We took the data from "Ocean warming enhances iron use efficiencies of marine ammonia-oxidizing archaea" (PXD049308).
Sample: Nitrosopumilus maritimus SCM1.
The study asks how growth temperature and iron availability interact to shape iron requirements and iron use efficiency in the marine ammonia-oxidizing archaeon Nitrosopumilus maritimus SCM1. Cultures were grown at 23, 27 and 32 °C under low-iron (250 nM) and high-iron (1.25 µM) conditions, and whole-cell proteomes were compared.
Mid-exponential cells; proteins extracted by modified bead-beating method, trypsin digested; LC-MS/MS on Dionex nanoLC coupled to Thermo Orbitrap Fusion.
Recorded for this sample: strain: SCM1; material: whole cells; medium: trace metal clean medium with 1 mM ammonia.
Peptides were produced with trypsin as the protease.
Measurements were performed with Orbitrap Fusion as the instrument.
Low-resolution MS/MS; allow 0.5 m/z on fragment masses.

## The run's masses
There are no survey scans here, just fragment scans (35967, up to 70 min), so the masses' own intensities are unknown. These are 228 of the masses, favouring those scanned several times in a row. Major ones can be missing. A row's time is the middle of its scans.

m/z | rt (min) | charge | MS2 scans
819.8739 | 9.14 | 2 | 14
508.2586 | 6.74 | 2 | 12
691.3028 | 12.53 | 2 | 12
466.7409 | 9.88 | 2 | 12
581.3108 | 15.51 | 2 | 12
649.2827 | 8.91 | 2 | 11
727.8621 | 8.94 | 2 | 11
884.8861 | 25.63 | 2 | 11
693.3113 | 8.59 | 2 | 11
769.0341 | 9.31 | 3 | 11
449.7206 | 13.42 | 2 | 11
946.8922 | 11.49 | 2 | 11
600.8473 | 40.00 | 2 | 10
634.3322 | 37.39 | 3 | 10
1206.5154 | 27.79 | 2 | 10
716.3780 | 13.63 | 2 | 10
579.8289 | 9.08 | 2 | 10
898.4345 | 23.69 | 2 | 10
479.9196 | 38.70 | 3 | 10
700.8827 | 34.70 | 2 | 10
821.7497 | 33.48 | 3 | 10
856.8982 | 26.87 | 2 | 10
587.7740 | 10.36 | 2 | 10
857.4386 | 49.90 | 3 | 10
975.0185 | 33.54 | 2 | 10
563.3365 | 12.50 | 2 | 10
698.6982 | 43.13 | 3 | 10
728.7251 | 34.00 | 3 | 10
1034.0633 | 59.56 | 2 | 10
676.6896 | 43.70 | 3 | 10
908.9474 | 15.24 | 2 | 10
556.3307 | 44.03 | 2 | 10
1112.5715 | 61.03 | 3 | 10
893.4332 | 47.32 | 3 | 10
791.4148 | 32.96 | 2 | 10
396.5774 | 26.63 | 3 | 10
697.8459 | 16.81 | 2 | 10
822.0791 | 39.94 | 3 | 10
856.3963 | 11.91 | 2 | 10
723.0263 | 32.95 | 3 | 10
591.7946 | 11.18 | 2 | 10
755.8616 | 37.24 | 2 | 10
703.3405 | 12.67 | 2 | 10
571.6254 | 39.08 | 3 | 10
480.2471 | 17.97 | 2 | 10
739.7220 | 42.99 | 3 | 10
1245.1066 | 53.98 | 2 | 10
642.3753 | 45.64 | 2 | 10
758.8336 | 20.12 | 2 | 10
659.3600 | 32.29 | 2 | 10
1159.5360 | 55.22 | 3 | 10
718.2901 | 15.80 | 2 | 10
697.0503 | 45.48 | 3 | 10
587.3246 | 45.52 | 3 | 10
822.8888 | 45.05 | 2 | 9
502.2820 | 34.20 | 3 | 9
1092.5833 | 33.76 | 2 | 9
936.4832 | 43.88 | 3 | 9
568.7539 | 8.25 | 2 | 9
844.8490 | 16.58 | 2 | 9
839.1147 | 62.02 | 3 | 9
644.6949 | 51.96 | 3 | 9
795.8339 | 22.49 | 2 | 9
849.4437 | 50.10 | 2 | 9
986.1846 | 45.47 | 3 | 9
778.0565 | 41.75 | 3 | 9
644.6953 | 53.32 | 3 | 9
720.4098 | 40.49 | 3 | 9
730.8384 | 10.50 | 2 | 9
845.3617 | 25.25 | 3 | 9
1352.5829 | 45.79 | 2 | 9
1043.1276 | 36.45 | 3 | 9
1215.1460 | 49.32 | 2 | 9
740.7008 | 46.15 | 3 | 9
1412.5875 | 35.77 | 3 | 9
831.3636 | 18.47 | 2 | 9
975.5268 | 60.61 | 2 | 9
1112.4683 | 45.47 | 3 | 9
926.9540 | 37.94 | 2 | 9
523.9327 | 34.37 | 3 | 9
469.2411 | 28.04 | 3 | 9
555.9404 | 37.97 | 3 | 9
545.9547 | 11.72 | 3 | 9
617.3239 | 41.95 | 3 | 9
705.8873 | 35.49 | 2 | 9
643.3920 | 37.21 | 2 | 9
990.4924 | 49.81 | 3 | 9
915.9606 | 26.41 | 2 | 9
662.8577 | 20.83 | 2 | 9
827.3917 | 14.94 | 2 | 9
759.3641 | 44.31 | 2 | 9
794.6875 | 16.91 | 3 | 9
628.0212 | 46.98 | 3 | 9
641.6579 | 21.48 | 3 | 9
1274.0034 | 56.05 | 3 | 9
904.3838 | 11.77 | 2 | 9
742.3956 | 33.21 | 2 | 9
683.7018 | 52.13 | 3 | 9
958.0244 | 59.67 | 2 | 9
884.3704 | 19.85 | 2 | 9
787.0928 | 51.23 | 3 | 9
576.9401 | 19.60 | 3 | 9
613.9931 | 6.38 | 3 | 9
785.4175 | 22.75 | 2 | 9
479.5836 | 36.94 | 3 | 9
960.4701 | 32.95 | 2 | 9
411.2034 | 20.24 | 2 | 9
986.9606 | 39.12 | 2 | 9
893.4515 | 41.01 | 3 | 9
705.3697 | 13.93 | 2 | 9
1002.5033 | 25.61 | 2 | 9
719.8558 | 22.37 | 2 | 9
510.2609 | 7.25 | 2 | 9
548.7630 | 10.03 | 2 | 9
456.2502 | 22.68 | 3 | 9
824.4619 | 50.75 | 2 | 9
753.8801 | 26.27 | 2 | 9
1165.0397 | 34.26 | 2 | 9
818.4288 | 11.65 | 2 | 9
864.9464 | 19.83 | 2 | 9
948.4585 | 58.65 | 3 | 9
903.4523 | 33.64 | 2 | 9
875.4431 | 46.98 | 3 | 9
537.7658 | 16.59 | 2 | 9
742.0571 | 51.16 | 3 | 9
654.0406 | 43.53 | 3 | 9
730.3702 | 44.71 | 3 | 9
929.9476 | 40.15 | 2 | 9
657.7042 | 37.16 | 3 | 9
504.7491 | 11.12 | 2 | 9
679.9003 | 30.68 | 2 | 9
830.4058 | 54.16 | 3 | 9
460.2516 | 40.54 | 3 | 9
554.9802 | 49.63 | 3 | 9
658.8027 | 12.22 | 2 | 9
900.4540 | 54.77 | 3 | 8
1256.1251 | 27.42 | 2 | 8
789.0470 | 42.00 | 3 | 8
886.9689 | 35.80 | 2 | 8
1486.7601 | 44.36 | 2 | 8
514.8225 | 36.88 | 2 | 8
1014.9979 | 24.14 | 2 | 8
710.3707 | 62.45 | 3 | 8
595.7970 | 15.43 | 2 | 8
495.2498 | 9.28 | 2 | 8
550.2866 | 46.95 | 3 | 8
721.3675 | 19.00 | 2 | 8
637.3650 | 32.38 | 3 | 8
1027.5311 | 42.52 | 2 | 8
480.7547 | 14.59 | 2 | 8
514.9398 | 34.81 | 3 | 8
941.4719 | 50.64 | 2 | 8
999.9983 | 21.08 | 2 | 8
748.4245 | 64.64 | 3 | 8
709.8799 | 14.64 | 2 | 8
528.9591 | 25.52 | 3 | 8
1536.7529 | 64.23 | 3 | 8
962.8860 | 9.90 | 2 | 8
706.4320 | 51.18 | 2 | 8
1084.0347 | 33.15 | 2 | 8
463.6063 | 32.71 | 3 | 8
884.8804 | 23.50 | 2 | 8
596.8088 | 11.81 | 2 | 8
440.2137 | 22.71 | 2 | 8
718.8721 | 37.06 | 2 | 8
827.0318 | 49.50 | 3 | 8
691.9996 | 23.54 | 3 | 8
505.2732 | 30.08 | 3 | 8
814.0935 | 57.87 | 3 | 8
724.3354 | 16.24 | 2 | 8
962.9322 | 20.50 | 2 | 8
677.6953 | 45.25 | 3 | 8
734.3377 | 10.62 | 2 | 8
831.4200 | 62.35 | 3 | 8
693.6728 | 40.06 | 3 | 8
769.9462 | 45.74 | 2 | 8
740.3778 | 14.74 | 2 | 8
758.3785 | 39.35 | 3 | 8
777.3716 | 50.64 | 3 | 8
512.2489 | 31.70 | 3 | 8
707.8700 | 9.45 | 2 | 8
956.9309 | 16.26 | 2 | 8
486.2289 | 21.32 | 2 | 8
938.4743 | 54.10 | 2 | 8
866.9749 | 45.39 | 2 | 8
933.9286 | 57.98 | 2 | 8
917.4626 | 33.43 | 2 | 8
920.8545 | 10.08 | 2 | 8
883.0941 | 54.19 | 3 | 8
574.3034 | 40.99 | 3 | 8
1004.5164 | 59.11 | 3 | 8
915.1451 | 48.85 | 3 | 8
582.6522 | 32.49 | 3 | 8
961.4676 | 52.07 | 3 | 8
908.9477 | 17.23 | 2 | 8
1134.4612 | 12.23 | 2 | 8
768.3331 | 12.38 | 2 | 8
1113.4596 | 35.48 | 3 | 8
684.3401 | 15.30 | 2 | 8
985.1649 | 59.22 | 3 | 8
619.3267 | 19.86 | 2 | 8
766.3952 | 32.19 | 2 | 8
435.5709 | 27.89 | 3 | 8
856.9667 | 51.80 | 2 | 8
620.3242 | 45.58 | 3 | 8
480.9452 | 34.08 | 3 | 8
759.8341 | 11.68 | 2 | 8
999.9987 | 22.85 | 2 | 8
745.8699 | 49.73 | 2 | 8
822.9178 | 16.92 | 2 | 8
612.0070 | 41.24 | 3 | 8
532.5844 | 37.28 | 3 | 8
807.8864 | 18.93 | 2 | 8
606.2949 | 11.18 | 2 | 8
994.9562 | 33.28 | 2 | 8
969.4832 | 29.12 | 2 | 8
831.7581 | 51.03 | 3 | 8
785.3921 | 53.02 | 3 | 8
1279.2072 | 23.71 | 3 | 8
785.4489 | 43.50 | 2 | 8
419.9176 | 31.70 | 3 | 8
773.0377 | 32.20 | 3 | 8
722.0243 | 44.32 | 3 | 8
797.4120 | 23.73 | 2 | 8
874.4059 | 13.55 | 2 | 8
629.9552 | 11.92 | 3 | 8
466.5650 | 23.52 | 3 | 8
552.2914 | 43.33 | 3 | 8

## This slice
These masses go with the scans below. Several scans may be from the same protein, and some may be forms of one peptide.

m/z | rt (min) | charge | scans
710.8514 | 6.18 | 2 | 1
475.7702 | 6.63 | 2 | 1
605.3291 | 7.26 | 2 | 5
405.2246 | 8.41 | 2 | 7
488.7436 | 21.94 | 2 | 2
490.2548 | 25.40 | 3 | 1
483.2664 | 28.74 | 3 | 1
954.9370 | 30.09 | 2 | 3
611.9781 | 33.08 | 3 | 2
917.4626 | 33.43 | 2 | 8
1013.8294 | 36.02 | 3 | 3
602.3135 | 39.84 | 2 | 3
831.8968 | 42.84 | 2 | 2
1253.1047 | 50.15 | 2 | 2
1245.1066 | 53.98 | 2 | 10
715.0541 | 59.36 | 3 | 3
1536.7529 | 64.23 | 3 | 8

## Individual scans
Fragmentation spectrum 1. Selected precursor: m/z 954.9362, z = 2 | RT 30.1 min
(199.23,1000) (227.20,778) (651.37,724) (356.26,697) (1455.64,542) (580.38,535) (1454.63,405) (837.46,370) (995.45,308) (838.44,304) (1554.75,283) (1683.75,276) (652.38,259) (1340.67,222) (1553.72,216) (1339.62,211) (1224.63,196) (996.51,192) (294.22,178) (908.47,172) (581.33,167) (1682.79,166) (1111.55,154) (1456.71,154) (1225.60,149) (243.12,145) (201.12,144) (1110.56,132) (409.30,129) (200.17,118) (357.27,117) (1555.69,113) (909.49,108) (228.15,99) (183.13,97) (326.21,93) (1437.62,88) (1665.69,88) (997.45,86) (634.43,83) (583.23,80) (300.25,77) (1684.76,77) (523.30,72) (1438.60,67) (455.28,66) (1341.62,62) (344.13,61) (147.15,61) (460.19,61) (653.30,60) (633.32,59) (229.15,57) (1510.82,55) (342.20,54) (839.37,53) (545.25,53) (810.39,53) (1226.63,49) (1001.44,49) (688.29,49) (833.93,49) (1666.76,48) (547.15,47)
Likeliest peptide: IIEVDDNDSAWAGNDFK, very high, 99%
From: Uncharacterized protein (Nmar_0195, A9A1X0)
Assignments: {"147.15": "y1", "199.23": "a2", "227.20": "b2", "294.22": "y2", "356.26": "b3", "357.27": "b3 isotope", "409.30": "y3", "455.28": "b4", "523.30": "y4", "580.38": "y5", "581.33": "y5 isotope", "633.32": "y6-H2O", "634.43": "y6-NH3", "651.37": "y6", "652.38": "y6 isotope", "837.46": "y7", "908.47": "y8", "909.49": "y8 isotope", "995.45": "y9", "996.51": "y9 isotope", "1001.44": "b9", "1110.56": "y10", "1224.63": "y11", "1225.60": "y11 isotope", "1339.62": "y12", "1340.67": "y12 isotope", "1437.62": "y13-NH3", "1438.60": "y13-NH3 isotope", "1454.63": "y13", "1553.72": "y14", "1665.69": "y15-NH3", "1666.76": "y15-NH3 isotope", "1682.79": "y15"}

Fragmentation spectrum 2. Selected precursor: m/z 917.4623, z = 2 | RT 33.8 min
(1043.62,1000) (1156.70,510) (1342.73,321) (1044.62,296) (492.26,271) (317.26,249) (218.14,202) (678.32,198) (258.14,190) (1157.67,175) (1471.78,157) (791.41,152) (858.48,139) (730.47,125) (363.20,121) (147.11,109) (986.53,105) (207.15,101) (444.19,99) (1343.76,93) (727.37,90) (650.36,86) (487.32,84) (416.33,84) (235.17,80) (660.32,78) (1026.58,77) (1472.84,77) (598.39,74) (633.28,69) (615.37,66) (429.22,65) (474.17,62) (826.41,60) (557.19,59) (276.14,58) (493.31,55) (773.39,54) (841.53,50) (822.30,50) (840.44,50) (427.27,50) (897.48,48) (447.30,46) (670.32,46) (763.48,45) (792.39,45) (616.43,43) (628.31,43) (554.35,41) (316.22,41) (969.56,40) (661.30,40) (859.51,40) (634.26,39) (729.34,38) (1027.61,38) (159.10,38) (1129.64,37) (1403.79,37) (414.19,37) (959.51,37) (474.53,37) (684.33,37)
Likeliest peptide: SFQEWLGQQDQAVVAK, very high, 99%
From: Uncharacterized protein (Nmar_1538, A9A4Y0)
Assignments: {"147.11": "y1", "159.10": "W immonium", "207.15": "a2", "218.14": "y2", "235.17": "b2", "317.26": "y3", "363.20": "b3", "416.33": "y4", "474.17": "b4-H2O", "487.32": "y5", "492.26": "b4", "493.31": "b4 isotope", "598.39": "y6-NH3", "615.37": "y6", "650.36": "a5", "660.32": "b5-H2O", "678.32": "b5", "727.37": "y13-H2O++", "730.47": "y7", "763.48": "a6", "773.39": "b6-H2O", "791.41": "b6", "792.39": "b6 isotope", "840.44": "y8-H2O", "841.53": "y8-NH3", "858.48": "y8", "859.51": "y8 isotope", "959.51": "b8-NH3", "969.56": "y9-NH3", "986.53": "y9", "1026.58": "y10-NH3", "1027.61": "y10-NH3 isotope", "1043.62": "y10", "1044.62": "y10 isotope", "1156.70": "y11", "1157.67": "y11 isotope", "1342.73": "y12", "1343.76": "y12 isotope", "1471.78": "y13", "1472.84": "y13 isotope"}

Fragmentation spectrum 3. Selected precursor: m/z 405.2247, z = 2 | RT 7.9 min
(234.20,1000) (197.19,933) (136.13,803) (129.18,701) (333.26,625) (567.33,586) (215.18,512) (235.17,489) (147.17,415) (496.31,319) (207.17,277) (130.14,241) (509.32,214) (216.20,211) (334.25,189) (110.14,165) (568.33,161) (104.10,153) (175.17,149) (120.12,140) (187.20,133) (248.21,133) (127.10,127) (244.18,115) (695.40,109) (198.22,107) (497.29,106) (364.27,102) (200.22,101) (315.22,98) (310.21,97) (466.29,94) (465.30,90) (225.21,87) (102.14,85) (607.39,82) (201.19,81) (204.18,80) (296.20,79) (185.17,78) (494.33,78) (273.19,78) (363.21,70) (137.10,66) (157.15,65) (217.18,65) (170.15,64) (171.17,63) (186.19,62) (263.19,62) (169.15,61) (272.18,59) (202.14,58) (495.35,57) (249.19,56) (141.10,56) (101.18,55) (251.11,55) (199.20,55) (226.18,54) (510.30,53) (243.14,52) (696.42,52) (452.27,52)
Likeliest peptide: EIAYVSK, very high, 99%
From: Cysteine--tRNA ligase (cysS, A9A2F2)
Assignments: {"102.14": "a1", "129.18": "y1-H2O", "136.13": "Y immonium", "147.17": "y1", "215.18": "a2", "225.21": "b2-H2O", "234.20": "y2", "243.14": "b2", "296.20": "b3-H2O", "315.22": "y3-H2O", "333.26": "y3", "496.31": "y4", "497.29": "y4 isotope", "567.33": "y5", "568.33": "y5 isotope"}

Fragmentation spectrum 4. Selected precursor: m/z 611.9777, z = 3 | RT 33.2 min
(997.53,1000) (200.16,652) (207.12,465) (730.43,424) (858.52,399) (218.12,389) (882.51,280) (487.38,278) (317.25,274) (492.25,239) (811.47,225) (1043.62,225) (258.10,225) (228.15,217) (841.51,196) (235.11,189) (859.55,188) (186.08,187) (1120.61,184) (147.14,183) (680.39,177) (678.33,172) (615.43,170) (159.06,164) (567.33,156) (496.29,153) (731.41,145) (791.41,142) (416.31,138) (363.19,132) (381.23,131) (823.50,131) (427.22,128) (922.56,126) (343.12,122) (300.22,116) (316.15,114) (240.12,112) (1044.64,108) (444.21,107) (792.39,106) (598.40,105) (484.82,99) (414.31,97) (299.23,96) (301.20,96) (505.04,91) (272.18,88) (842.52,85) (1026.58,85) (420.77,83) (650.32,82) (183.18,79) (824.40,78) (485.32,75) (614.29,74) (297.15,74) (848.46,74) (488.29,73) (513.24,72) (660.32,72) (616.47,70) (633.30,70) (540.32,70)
The same neutral mass as scan 2, in a different charge state. The peaks in common include that scan's y2, y3, y4, y5, y6, y7, y8 and y10.
Likeliest peptide: SFQEWLGQQDQAVVAK, very high, 99%
From: Uncharacterized protein (Nmar_1538, A9A4Y0)
Assignments: {"147.14": "y1", "159.06": "W immonium", "200.16": "y2-H2O", "207.12": "a2", "218.12": "y2", "235.11": "b2", "299.23": "y3-H2O", "300.22": "y3-NH3", "317.25": "y3", "363.19": "b3", "416.31": "y4", "484.82": "y9-H2O++", "487.38": "y5", "488.29": "y5 isotope", "492.25": "b4", "513.24": "y10-H2O++", "598.40": "y6-NH3", "615.43": "y6", "616.47": "y6 isotope", "650.32": "a5", "660.32": "b5-H2O", "678.33": "b5", "730.43": "y7", "731.41": "y7 isotope", "791.41": "b6", "841.51": "y8-NH3", "842.52": "y8-NH3 isotope", "848.46": "b7", "858.52": "y8", "859.55": "y8 isotope", "1026.58": "y10-NH3", "1043.62": "y10", "1044.64": "y10 isotope"}

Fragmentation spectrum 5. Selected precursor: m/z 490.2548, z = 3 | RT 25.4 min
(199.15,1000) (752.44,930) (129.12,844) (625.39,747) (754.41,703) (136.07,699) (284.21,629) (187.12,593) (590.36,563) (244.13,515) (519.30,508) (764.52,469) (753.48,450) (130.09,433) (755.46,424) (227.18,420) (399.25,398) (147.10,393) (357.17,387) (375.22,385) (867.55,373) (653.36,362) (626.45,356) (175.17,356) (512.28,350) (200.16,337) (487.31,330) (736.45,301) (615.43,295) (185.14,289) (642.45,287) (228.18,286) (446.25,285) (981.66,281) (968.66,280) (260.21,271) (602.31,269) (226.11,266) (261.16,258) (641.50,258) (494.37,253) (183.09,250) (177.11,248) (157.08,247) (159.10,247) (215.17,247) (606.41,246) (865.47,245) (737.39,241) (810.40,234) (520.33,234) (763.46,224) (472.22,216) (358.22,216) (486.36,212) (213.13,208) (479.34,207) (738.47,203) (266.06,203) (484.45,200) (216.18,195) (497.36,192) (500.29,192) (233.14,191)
Likeliest peptide: LNEMNIELIDHK, very high, 99%
From: Cysteine--tRNA ligase (cysS, A9A2F2)
Assignments: {"129.12": "y1-H2O", "147.10": "y1", "284.21": "y2", "357.17": "b3", "399.25": "y3", "479.34": "b8++", "484.45": "prec-H2O+++", "494.37": "y4-H2O", "512.28": "y4", "602.31": "b5", "625.39": "y5", "626.45": "y5 isotope", "754.41": "y6", "755.46": "y6 isotope", "867.55": "y7", "981.66": "y8"}

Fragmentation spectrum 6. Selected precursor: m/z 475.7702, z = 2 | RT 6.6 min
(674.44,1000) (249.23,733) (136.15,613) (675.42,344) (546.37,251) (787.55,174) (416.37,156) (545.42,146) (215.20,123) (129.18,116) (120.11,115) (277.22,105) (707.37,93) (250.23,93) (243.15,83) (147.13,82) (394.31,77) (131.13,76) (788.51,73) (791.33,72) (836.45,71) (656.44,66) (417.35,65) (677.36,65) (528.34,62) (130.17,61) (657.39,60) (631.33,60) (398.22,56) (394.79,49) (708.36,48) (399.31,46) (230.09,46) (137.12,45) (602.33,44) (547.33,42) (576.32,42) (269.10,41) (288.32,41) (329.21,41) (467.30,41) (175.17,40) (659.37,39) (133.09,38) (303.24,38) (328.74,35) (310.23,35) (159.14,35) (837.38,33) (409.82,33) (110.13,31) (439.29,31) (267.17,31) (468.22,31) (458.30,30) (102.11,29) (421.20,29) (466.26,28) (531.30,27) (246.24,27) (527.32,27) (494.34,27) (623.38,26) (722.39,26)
Likeliest peptide: YIEEIRK, very high, 99%
From: DSBA oxidoreductase (Nmar_1181, A9A5S2)
Assignments: {"129.18": "y1-H2O", "147.13": "y1", "249.23": "a2", "277.22": "b2", "303.24": "y2", "416.37": "y3", "527.32": "y4-H2O", "528.34": "y4-NH3", "545.42": "y4", "656.44": "y5-H2O", "674.44": "y5", "675.42": "y5 isotope", "787.55": "y6", "788.51": "y6 isotope"}

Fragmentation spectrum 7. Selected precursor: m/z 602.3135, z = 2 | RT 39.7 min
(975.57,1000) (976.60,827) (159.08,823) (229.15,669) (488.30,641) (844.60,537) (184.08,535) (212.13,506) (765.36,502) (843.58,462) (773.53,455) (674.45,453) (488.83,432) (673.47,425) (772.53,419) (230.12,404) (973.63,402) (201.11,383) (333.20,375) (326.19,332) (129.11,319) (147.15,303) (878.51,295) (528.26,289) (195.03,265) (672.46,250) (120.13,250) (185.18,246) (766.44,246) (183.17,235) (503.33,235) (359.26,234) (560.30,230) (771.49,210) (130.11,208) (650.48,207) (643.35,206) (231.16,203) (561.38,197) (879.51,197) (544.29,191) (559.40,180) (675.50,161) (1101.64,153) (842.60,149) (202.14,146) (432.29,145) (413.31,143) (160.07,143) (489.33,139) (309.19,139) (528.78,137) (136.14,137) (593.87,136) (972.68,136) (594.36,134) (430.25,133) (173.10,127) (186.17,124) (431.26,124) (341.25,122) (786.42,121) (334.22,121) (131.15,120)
Likeliest peptide: NNPLDFAVWK, very high, 99%
From: Cysteine--tRNA ligase (cysS, A9A2F2)
Assignments: {"120.13": "F immonium", "129.11": "y1-H2O", "147.15": "y1", "159.08": "W immonium", "201.11": "a2", "212.13": "b2-NH3", "229.15": "b2", "309.19": "b3-NH3", "326.19": "b3", "333.20": "y2", "432.29": "y3", "488.30": "y8++", "503.33": "y4", "650.48": "y5", "765.36": "y6", "766.44": "y6 isotope", "772.53": "b7", "878.51": "y7", "879.51": "y7 isotope", "975.57": "y8"}

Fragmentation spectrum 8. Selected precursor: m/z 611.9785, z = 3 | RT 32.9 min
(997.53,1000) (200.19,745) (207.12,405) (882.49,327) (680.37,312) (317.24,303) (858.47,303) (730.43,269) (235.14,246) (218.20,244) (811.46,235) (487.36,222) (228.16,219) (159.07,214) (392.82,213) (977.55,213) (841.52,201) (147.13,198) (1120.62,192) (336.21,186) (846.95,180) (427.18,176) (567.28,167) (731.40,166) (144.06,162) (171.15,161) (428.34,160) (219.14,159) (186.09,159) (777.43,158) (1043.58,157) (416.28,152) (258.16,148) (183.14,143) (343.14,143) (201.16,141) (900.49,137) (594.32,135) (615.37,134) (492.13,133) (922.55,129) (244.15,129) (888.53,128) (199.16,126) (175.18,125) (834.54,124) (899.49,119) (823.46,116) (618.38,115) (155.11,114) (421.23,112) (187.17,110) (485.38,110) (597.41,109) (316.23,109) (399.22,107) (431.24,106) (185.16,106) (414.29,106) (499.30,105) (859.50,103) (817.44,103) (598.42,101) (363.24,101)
The same precursor as scan 4 and at about the same time. Recurring here: scan 4's y2, y3, y4, y5, y6, y7, y8 and y10.
Likeliest peptide: SFQEWLGQQDQAVVAK, very high, 99%
From: Uncharacterized protein (Nmar_1538, A9A4Y0)
Assignments: {"147.13": "y1", "159.07": "W immonium", "200.19": "y2-H2O", "207.12": "a2", "218.20": "y2", "235.14": "b2", "244.15": "y5++", "317.24": "y3", "363.24": "b3", "416.28": "y4", "487.36": "y5", "492.13": "b4", "597.41": "y6-H2O", "615.37": "y6", "730.43": "y7", "731.40": "y7 isotope", "858.47": "y8", "859.50": "y8 isotope", "1043.58": "y10"}

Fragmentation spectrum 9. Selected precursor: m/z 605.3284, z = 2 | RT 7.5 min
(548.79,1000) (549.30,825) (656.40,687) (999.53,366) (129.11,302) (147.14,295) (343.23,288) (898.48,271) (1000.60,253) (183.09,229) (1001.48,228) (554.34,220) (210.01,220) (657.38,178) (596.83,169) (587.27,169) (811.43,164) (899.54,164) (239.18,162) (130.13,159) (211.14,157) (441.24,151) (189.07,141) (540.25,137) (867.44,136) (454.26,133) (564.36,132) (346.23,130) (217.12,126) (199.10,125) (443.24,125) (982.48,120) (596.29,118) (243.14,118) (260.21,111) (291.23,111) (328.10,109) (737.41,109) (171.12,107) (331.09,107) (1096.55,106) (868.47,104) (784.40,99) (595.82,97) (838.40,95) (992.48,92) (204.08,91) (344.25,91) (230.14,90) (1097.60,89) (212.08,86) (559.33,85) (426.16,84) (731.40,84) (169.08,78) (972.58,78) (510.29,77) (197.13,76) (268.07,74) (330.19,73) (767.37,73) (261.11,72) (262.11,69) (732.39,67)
Likeliest peptide: LPTNQPSEPVK, very high, 99%
From: DSBA oxidoreductase (Nmar_1181, A9A5S2)
Assignments: {"129.11": "y1-H2O", "147.14": "y1", "183.09": "a2", "211.14": "b2", "343.23": "y3", "426.16": "b4", "454.26": "y4-H2O", "548.79": "y10++", "554.34": "b5", "559.33": "y5", "596.29": "prec-H2O++", "656.40": "y6", "657.38": "y6 isotope", "767.37": "y7-NH3", "784.40": "y7", "867.44": "b8", "898.48": "y8", "899.54": "y8 isotope", "982.48": "y9-NH3", "999.53": "y9", "1000.60": "y9 isotope", "1096.55": "y10", "1097.60": "y10 isotope"}

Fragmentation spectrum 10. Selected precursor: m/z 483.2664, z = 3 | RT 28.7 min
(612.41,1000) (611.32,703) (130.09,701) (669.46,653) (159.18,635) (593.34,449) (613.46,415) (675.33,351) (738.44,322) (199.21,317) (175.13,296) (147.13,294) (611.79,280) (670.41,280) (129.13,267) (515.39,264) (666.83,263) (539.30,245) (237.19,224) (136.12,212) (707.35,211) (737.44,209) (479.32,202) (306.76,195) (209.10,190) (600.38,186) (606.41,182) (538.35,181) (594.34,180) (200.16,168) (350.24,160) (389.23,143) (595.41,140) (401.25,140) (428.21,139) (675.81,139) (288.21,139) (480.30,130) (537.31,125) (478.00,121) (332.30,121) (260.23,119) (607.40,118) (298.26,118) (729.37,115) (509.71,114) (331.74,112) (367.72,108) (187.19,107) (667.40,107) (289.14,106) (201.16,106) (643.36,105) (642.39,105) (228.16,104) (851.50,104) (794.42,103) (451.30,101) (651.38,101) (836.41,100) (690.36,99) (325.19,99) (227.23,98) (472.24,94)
Likeliest peptide: HVLENWGPNIIR, very high, 99%
From: Cysteine--tRNA ligase (cysS, A9A2F2)
Assignments: {"159.18": "W immonium", "175.13": "y1", "237.19": "b2", "288.21": "y2", "306.76": "y5++", "350.24": "b3", "401.25": "y3", "428.21": "y7++", "451.30": "a4", "479.32": "b4", "515.39": "y4", "593.34": "b5", "594.34": "b5 isotope", "606.41": "y10++", "612.41": "y5", "613.46": "y5 isotope", "669.46": "y6", "670.41": "y6 isotope", "836.41": "b7"}

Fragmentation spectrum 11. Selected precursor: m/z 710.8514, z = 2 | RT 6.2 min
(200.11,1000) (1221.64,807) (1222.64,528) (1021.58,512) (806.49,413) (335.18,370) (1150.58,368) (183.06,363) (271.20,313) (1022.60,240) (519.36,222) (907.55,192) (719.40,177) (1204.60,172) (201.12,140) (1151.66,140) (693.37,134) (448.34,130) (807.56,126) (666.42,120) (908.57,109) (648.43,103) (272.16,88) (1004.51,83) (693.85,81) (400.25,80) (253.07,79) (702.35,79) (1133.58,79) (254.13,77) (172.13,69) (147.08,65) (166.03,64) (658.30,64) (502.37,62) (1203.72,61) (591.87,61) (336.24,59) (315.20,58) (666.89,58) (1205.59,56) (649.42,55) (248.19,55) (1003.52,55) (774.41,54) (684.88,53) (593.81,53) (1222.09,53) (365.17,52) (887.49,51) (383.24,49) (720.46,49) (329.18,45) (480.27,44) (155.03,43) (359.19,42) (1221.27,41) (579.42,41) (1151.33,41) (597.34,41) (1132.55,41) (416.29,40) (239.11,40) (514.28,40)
Likeliest peptide: AQAENTSAEAISTK, very high, 99%
From: Cysteine--tRNA ligase (cysS, A9A2F2)
Assignments: {"147.08": "y1", "172.13": "a2", "183.06": "b2-NH3", "200.11": "b2", "248.19": "y2", "271.20": "b3", "335.18": "y3", "383.24": "b4-NH3", "400.25": "b4", "448.34": "y4", "514.28": "b5", "519.36": "y5", "597.34": "b6-H2O", "648.43": "y6", "649.42": "y6 isotope", "666.42": "y13-H2O++", "719.40": "y7", "720.46": "y7 isotope", "806.49": "y8", "807.56": "y8 isotope", "907.55": "y9", "908.57": "y9 isotope", "1003.52": "y10-H2O", "1004.51": "y10-NH3", "1021.58": "y10", "1022.60": "y10 isotope", "1132.55": "y11-H2O", "1133.58": "y11-NH3", "1150.58": "y11", "1203.72": "y12-H2O", "1204.60": "y12-NH3", "1205.59": "y12-NH3 isotope", "1221.64": "y12"}

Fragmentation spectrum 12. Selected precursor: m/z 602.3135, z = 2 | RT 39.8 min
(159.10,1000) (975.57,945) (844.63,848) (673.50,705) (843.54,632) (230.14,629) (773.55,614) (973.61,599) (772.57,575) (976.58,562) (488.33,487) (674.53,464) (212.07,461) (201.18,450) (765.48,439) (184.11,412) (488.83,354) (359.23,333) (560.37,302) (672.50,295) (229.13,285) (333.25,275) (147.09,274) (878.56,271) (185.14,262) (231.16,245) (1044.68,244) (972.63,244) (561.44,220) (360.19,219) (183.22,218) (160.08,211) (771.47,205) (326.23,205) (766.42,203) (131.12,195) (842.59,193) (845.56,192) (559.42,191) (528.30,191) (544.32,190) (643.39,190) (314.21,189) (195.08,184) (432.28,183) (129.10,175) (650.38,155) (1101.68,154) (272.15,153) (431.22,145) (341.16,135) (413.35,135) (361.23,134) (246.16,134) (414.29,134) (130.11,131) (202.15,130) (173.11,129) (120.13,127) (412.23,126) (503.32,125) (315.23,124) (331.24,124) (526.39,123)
Same precursor as scan 7 and at about the same time. Shared peaks include scan 7's y2, y3, y4, y5, y6, y7, y8 and y8++.
Likeliest peptide: NNPLDFAVWK, very high, 99%
From: Cysteine--tRNA ligase (cysS, A9A2F2)
Assignments: {"120.13": "F immonium", "129.10": "y1-H2O", "147.09": "y1", "159.10": "W immonium", "201.18": "a2", "212.07": "b2-NH3", "229.13": "b2", "326.23": "b3", "333.25": "y2", "432.28": "y3", "488.33": "y8++", "503.32": "y4", "650.38": "y5", "765.48": "y6", "766.42": "y6 isotope", "878.56": "y7", "975.57": "y8", "976.58": "y8 isotope"}

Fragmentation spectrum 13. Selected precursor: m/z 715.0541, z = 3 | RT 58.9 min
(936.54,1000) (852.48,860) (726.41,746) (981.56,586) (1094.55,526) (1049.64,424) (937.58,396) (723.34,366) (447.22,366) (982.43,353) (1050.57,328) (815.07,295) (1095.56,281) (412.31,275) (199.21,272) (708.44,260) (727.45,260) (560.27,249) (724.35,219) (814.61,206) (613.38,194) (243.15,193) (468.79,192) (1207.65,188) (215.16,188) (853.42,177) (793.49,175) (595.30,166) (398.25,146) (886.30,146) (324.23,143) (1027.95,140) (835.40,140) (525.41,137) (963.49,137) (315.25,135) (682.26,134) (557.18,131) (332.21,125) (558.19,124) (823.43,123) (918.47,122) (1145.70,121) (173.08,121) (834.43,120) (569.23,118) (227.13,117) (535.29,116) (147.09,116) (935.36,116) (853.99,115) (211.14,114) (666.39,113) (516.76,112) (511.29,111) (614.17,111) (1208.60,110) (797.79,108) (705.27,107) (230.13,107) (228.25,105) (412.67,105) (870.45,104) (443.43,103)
Likeliest peptide: FHVQTLPLLLEEYIDQGK, very high, 99%
From: DSBA oxidoreductase (Nmar_1181, A9A5S2)
Assignments: {"147.09": "y1", "332.21": "y3", "412.31": "b7++", "447.22": "y4", "468.79": "b8++", "525.41": "b9++", "560.27": "y5", "595.30": "b5-H2O or y10-H2O++", "613.38": "b5", "708.44": "b6-H2O", "723.34": "y6", "724.35": "y6 isotope", "726.41": "b6", "727.45": "b6 isotope", "823.43": "b7", "834.43": "y7-H2O", "835.40": "y7-NH3", "852.48": "y7", "853.42": "y7 isotope", "918.47": "b8-H2O", "936.54": "b8", "937.58": "b8 isotope", "963.49": "y8-H2O", "981.56": "y8", "982.43": "y8 isotope", "1049.64": "b9", "1050.57": "b9 isotope", "1094.55": "y9", "1095.56": "y9 isotope", "1207.65": "y10", "1208.60": "y10 isotope"}

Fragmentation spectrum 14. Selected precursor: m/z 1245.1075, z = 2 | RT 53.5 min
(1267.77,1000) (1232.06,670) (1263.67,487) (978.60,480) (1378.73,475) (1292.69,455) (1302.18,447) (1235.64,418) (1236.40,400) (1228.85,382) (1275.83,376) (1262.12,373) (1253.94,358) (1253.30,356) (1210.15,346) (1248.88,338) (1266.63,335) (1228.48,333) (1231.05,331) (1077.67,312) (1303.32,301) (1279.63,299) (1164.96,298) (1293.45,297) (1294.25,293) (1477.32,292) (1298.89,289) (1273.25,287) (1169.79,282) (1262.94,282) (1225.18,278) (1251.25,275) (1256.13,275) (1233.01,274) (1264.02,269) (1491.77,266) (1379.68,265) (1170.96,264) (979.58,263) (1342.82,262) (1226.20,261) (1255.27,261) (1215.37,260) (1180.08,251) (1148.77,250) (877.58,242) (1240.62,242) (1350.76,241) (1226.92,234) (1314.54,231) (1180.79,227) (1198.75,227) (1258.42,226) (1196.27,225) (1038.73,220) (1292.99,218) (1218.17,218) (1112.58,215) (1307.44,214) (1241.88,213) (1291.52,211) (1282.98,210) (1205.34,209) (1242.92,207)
Likeliest peptide: ADLNPSSAELLDWVTSGQIDAMR, high, 90%
From: Uncharacterized protein (Nmar_1538, A9A4Y0)
Assignments: {"877.58": "y8", "978.60": "y9", "979.58": "y9 isotope", "1038.73": "y19++", "1077.67": "y10", "1263.67": "y11", "1378.73": "y12", "1379.68": "y12 isotope", "1491.77": "y13"}

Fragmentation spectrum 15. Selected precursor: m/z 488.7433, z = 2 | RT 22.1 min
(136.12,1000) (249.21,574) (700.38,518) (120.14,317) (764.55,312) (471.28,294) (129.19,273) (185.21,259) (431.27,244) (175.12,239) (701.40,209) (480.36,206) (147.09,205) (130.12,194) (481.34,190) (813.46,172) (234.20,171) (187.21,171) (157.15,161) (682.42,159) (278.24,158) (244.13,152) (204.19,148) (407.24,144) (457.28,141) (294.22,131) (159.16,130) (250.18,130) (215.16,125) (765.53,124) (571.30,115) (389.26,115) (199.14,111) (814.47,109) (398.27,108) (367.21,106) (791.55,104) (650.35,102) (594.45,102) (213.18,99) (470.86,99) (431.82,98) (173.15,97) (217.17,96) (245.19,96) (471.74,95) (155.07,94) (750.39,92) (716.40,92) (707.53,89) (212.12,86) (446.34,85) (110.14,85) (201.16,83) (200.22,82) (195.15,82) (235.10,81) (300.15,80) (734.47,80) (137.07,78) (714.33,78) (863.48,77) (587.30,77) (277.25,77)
Likeliest peptide: YIENYFK, very high, 99%
From: Cysteine--tRNA ligase (cysS, A9A2F2)
Assignments: {"120.14": "F immonium", "129.19": "y1-H2O", "147.09": "y1", "249.21": "a2", "294.22": "y2", "457.28": "y3", "571.30": "y4", "700.38": "y5", "701.40": "y5 isotope", "813.46": "y6", "814.47": "y6 isotope"}

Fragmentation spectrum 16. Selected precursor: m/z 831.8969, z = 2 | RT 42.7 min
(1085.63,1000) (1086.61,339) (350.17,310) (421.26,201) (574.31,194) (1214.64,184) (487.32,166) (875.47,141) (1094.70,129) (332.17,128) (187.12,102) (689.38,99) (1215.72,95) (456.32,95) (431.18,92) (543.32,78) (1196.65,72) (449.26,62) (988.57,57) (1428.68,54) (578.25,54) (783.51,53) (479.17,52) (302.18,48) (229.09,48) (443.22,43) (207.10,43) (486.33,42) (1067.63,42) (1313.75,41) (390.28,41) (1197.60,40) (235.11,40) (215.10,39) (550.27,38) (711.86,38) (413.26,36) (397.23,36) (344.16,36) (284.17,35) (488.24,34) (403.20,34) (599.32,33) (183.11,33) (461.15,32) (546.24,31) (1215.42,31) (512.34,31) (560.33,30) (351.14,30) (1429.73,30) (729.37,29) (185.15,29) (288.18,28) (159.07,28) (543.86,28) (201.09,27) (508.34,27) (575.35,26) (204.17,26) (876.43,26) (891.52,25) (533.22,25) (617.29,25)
Likeliest peptide: FSDVEPLWDSPWGK, very high, 99%
From: Cysteine--tRNA ligase (cysS, A9A2F2)
Assignments: {"159.07": "W immonium", "187.12": "y2-NH3", "204.17": "y2", "207.10": "a2", "235.11": "b2", "332.17": "b3-H2O", "350.17": "b3", "351.14": "b3 isotope", "390.28": "y3", "421.26": "a4", "431.18": "b4-H2O", "449.26": "b4", "487.32": "y4", "488.24": "y4 isotope", "543.32": "y9++", "550.27": "a5", "560.33": "b5-H2O", "574.31": "y5", "575.35": "y5 isotope", "578.25": "b5", "689.38": "y6", "875.47": "y7", "876.43": "y7 isotope", "988.57": "y8", "1067.63": "y9-H2O", "1085.63": "y9", "1086.61": "y9 isotope", "1196.65": "y10-H2O", "1214.64": "y10", "1313.75": "y11", "1428.68": "y12", "1429.73": "y12 isotope"}

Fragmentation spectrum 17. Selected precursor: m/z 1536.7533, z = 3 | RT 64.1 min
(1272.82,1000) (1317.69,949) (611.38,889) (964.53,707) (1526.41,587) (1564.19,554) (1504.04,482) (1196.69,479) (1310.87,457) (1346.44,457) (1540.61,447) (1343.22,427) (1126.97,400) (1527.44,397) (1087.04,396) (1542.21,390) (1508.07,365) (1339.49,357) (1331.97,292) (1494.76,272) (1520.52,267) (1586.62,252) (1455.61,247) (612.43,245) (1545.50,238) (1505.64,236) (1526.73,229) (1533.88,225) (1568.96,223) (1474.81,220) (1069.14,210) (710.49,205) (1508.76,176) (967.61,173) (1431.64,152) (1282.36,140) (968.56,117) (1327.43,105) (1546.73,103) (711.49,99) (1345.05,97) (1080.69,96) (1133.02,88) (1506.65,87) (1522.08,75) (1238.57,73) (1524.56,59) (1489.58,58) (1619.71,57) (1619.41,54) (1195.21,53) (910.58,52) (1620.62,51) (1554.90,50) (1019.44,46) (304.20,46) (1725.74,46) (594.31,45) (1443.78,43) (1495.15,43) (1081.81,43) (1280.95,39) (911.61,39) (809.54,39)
Likeliest peptide: unassigned

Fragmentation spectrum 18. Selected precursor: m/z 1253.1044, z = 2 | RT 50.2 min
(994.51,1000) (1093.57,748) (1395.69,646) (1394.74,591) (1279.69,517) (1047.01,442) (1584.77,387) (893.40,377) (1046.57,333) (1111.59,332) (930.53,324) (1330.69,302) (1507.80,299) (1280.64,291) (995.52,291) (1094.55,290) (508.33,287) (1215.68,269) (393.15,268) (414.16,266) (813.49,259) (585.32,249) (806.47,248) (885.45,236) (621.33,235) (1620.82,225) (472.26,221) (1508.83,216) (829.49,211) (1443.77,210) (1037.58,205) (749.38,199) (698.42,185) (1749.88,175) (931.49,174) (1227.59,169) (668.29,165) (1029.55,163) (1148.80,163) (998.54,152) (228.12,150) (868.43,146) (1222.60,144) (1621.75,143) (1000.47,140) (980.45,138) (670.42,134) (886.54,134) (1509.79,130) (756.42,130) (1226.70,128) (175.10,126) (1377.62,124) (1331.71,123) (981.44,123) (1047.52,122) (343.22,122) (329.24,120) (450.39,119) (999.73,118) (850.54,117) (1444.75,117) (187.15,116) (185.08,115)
Against scan 14, this peptide measures about 15.99 Da heavier. Moved by the same mass: scan 14's y8 to 893.40, y9 to 994.51, y10 to 1093.57, y11 to 1279.69, y12 to 1394.74.
Likeliest peptide: ADLNPSSAELLDWVTSGQIDAM[+15.9949]R, very high, 99%
From: Uncharacterized protein (Nmar_1538, A9A4Y0)
Assignments: {"175.10": "y1", "187.15": "b2", "393.15": "y3", "414.16": "b4", "508.33": "y4", "621.33": "y5", "668.29": "b7-NH3", "749.38": "y6", "756.42": "b8", "806.47": "y7", "868.43": "b9-NH3", "885.45": "b9", "886.54": "b9 isotope", "893.40": "y8", "980.45": "b10-H2O", "994.51": "y9", "995.52": "y9 isotope", "998.54": "b10", "999.73": "b10 isotope", "1037.58": "y19-H2O++", "1046.57": "y19++", "1093.57": "y10", "1111.59": "b11", "1226.70": "b12", "1279.69": "y11", "1280.64": "y11 isotope", "1377.62": "y12-NH3", "1394.74": "y12", "1395.69": "b13-NH3", "1507.80": "y13", "1508.83": "y13 isotope", "1620.82": "y14", "1621.75": "y14 isotope", "1749.88": "y15"}

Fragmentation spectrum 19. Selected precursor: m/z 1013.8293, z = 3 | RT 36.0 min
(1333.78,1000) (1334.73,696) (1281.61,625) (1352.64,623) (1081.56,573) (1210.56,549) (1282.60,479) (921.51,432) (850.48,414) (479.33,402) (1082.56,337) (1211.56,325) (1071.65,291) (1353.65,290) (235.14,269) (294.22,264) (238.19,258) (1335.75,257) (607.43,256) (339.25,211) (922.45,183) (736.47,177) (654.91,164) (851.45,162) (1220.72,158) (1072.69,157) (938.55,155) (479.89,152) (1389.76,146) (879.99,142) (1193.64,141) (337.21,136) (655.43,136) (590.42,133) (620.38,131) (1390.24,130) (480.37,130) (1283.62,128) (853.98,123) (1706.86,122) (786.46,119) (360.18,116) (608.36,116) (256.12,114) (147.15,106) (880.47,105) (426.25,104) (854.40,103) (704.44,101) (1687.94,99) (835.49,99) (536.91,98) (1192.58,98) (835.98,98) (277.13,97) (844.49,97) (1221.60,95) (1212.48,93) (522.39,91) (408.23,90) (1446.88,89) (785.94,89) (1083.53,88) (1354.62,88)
Likeliest peptide: DFPIQSIHPNALPASVAAEC[+57.0215]ANEQGQFK, very high, 99%
From: DSBA oxidoreductase (Nmar_1181, A9A5S2)
Assignments: {"147.15": "y1", "235.14": "a2", "277.13": "y2-NH3", "294.22": "y2", "360.18": "b3", "479.33": "y4", "590.42": "y5-NH3", "607.43": "y5", "608.36": "y5 isotope", "736.47": "y6", "785.94": "b15-H2O++", "835.49": "b16-H2O++", "844.49": "b16++", "850.48": "y7", "851.45": "y7 isotope", "853.98": "y16++", "879.99": "b17++", "921.51": "y8", "922.45": "y8 isotope", "938.55": "b8", "1081.56": "y9", "1082.56": "y9 isotope", "1192.58": "y10-H2O", "1193.64": "y10-NH3", "1210.56": "y10", "1211.56": "y10 isotope", "1220.72": "b11", "1221.60": "b11 isotope", "1281.61": "y11", "1282.60": "y11 isotope", "1333.78": "b12", "1334.73": "b12 isotope", "1352.64": "y12", "1353.65": "y12 isotope", "1687.94": "b16", "1706.86": "y16"}

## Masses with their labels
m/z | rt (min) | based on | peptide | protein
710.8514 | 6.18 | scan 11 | AQAENTSAEAISTK | cysS
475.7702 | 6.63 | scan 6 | YIEEIRK | DSBA oxidoreductase (A9A5S2)
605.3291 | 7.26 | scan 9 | LPTNQPSEPVK | DSBA oxidoreductase (A9A5S2)
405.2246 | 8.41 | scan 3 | EIAYVSK | cysS
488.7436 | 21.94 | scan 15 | YIENYFK | cysS
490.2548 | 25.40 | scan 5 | LNEMNIELIDHK | cysS
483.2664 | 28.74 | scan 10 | HVLENWGPNIIR | cysS
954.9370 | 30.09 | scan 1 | IIEVDDNDSAWAGNDFK | Uncharacterized protein (A9A1X0)
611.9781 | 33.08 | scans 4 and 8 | SFQEWLGQQDQAVVAK | Uncharacterized protein (A9A4Y0)
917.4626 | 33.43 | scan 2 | SFQEWLGQQDQAVVAK | Uncharacterized protein (A9A4Y0)
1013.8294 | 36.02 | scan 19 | DFPIQSIHPNALPASVAAEC[+57.0215]ANEQGQFK | DSBA oxidoreductase (A9A5S2)
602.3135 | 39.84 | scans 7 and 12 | NNPLDFAVWK | cysS
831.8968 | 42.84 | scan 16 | FSDVEPLWDSPWGK | cysS
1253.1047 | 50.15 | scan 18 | ADLNPSSAELLDWVTSGQIDAM[+15.9949]R | Uncharacterized protein (A9A4Y0)
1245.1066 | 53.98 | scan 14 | ADLNPSSAELLDWVTSGQIDAMR | Uncharacterized protein (A9A4Y0)
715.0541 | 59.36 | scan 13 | FHVQTLPLLLEEYIDQGK | DSBA oxidoreductase (A9A5S2)
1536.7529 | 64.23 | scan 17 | unknown | -

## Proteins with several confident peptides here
- Scans 2, 4, 8, 14 and 18: 2 peptides of Uncharacterized protein (Nmar_1538, A9A4Y0). These scans cover residues 4-19 and 47-69 of its 70 residues.
- Scans 3, 5, 7, 10, 11, 12, 15 and 16: 7 peptides of Cysteine--tRNA ligase (cysS, A9A2F2). These scans cover residues 75-95, 129-135, 172-195, 274-285 and 436-447 of its 462 residues.
- Scans 6, 9, 13 and 19: 4 peptides of DSBA oxidoreductase (Nmar_1181, A9A5S2). These scans cover residues 71-81, 113-130, 137-164 and 212-218 of its 265 residues.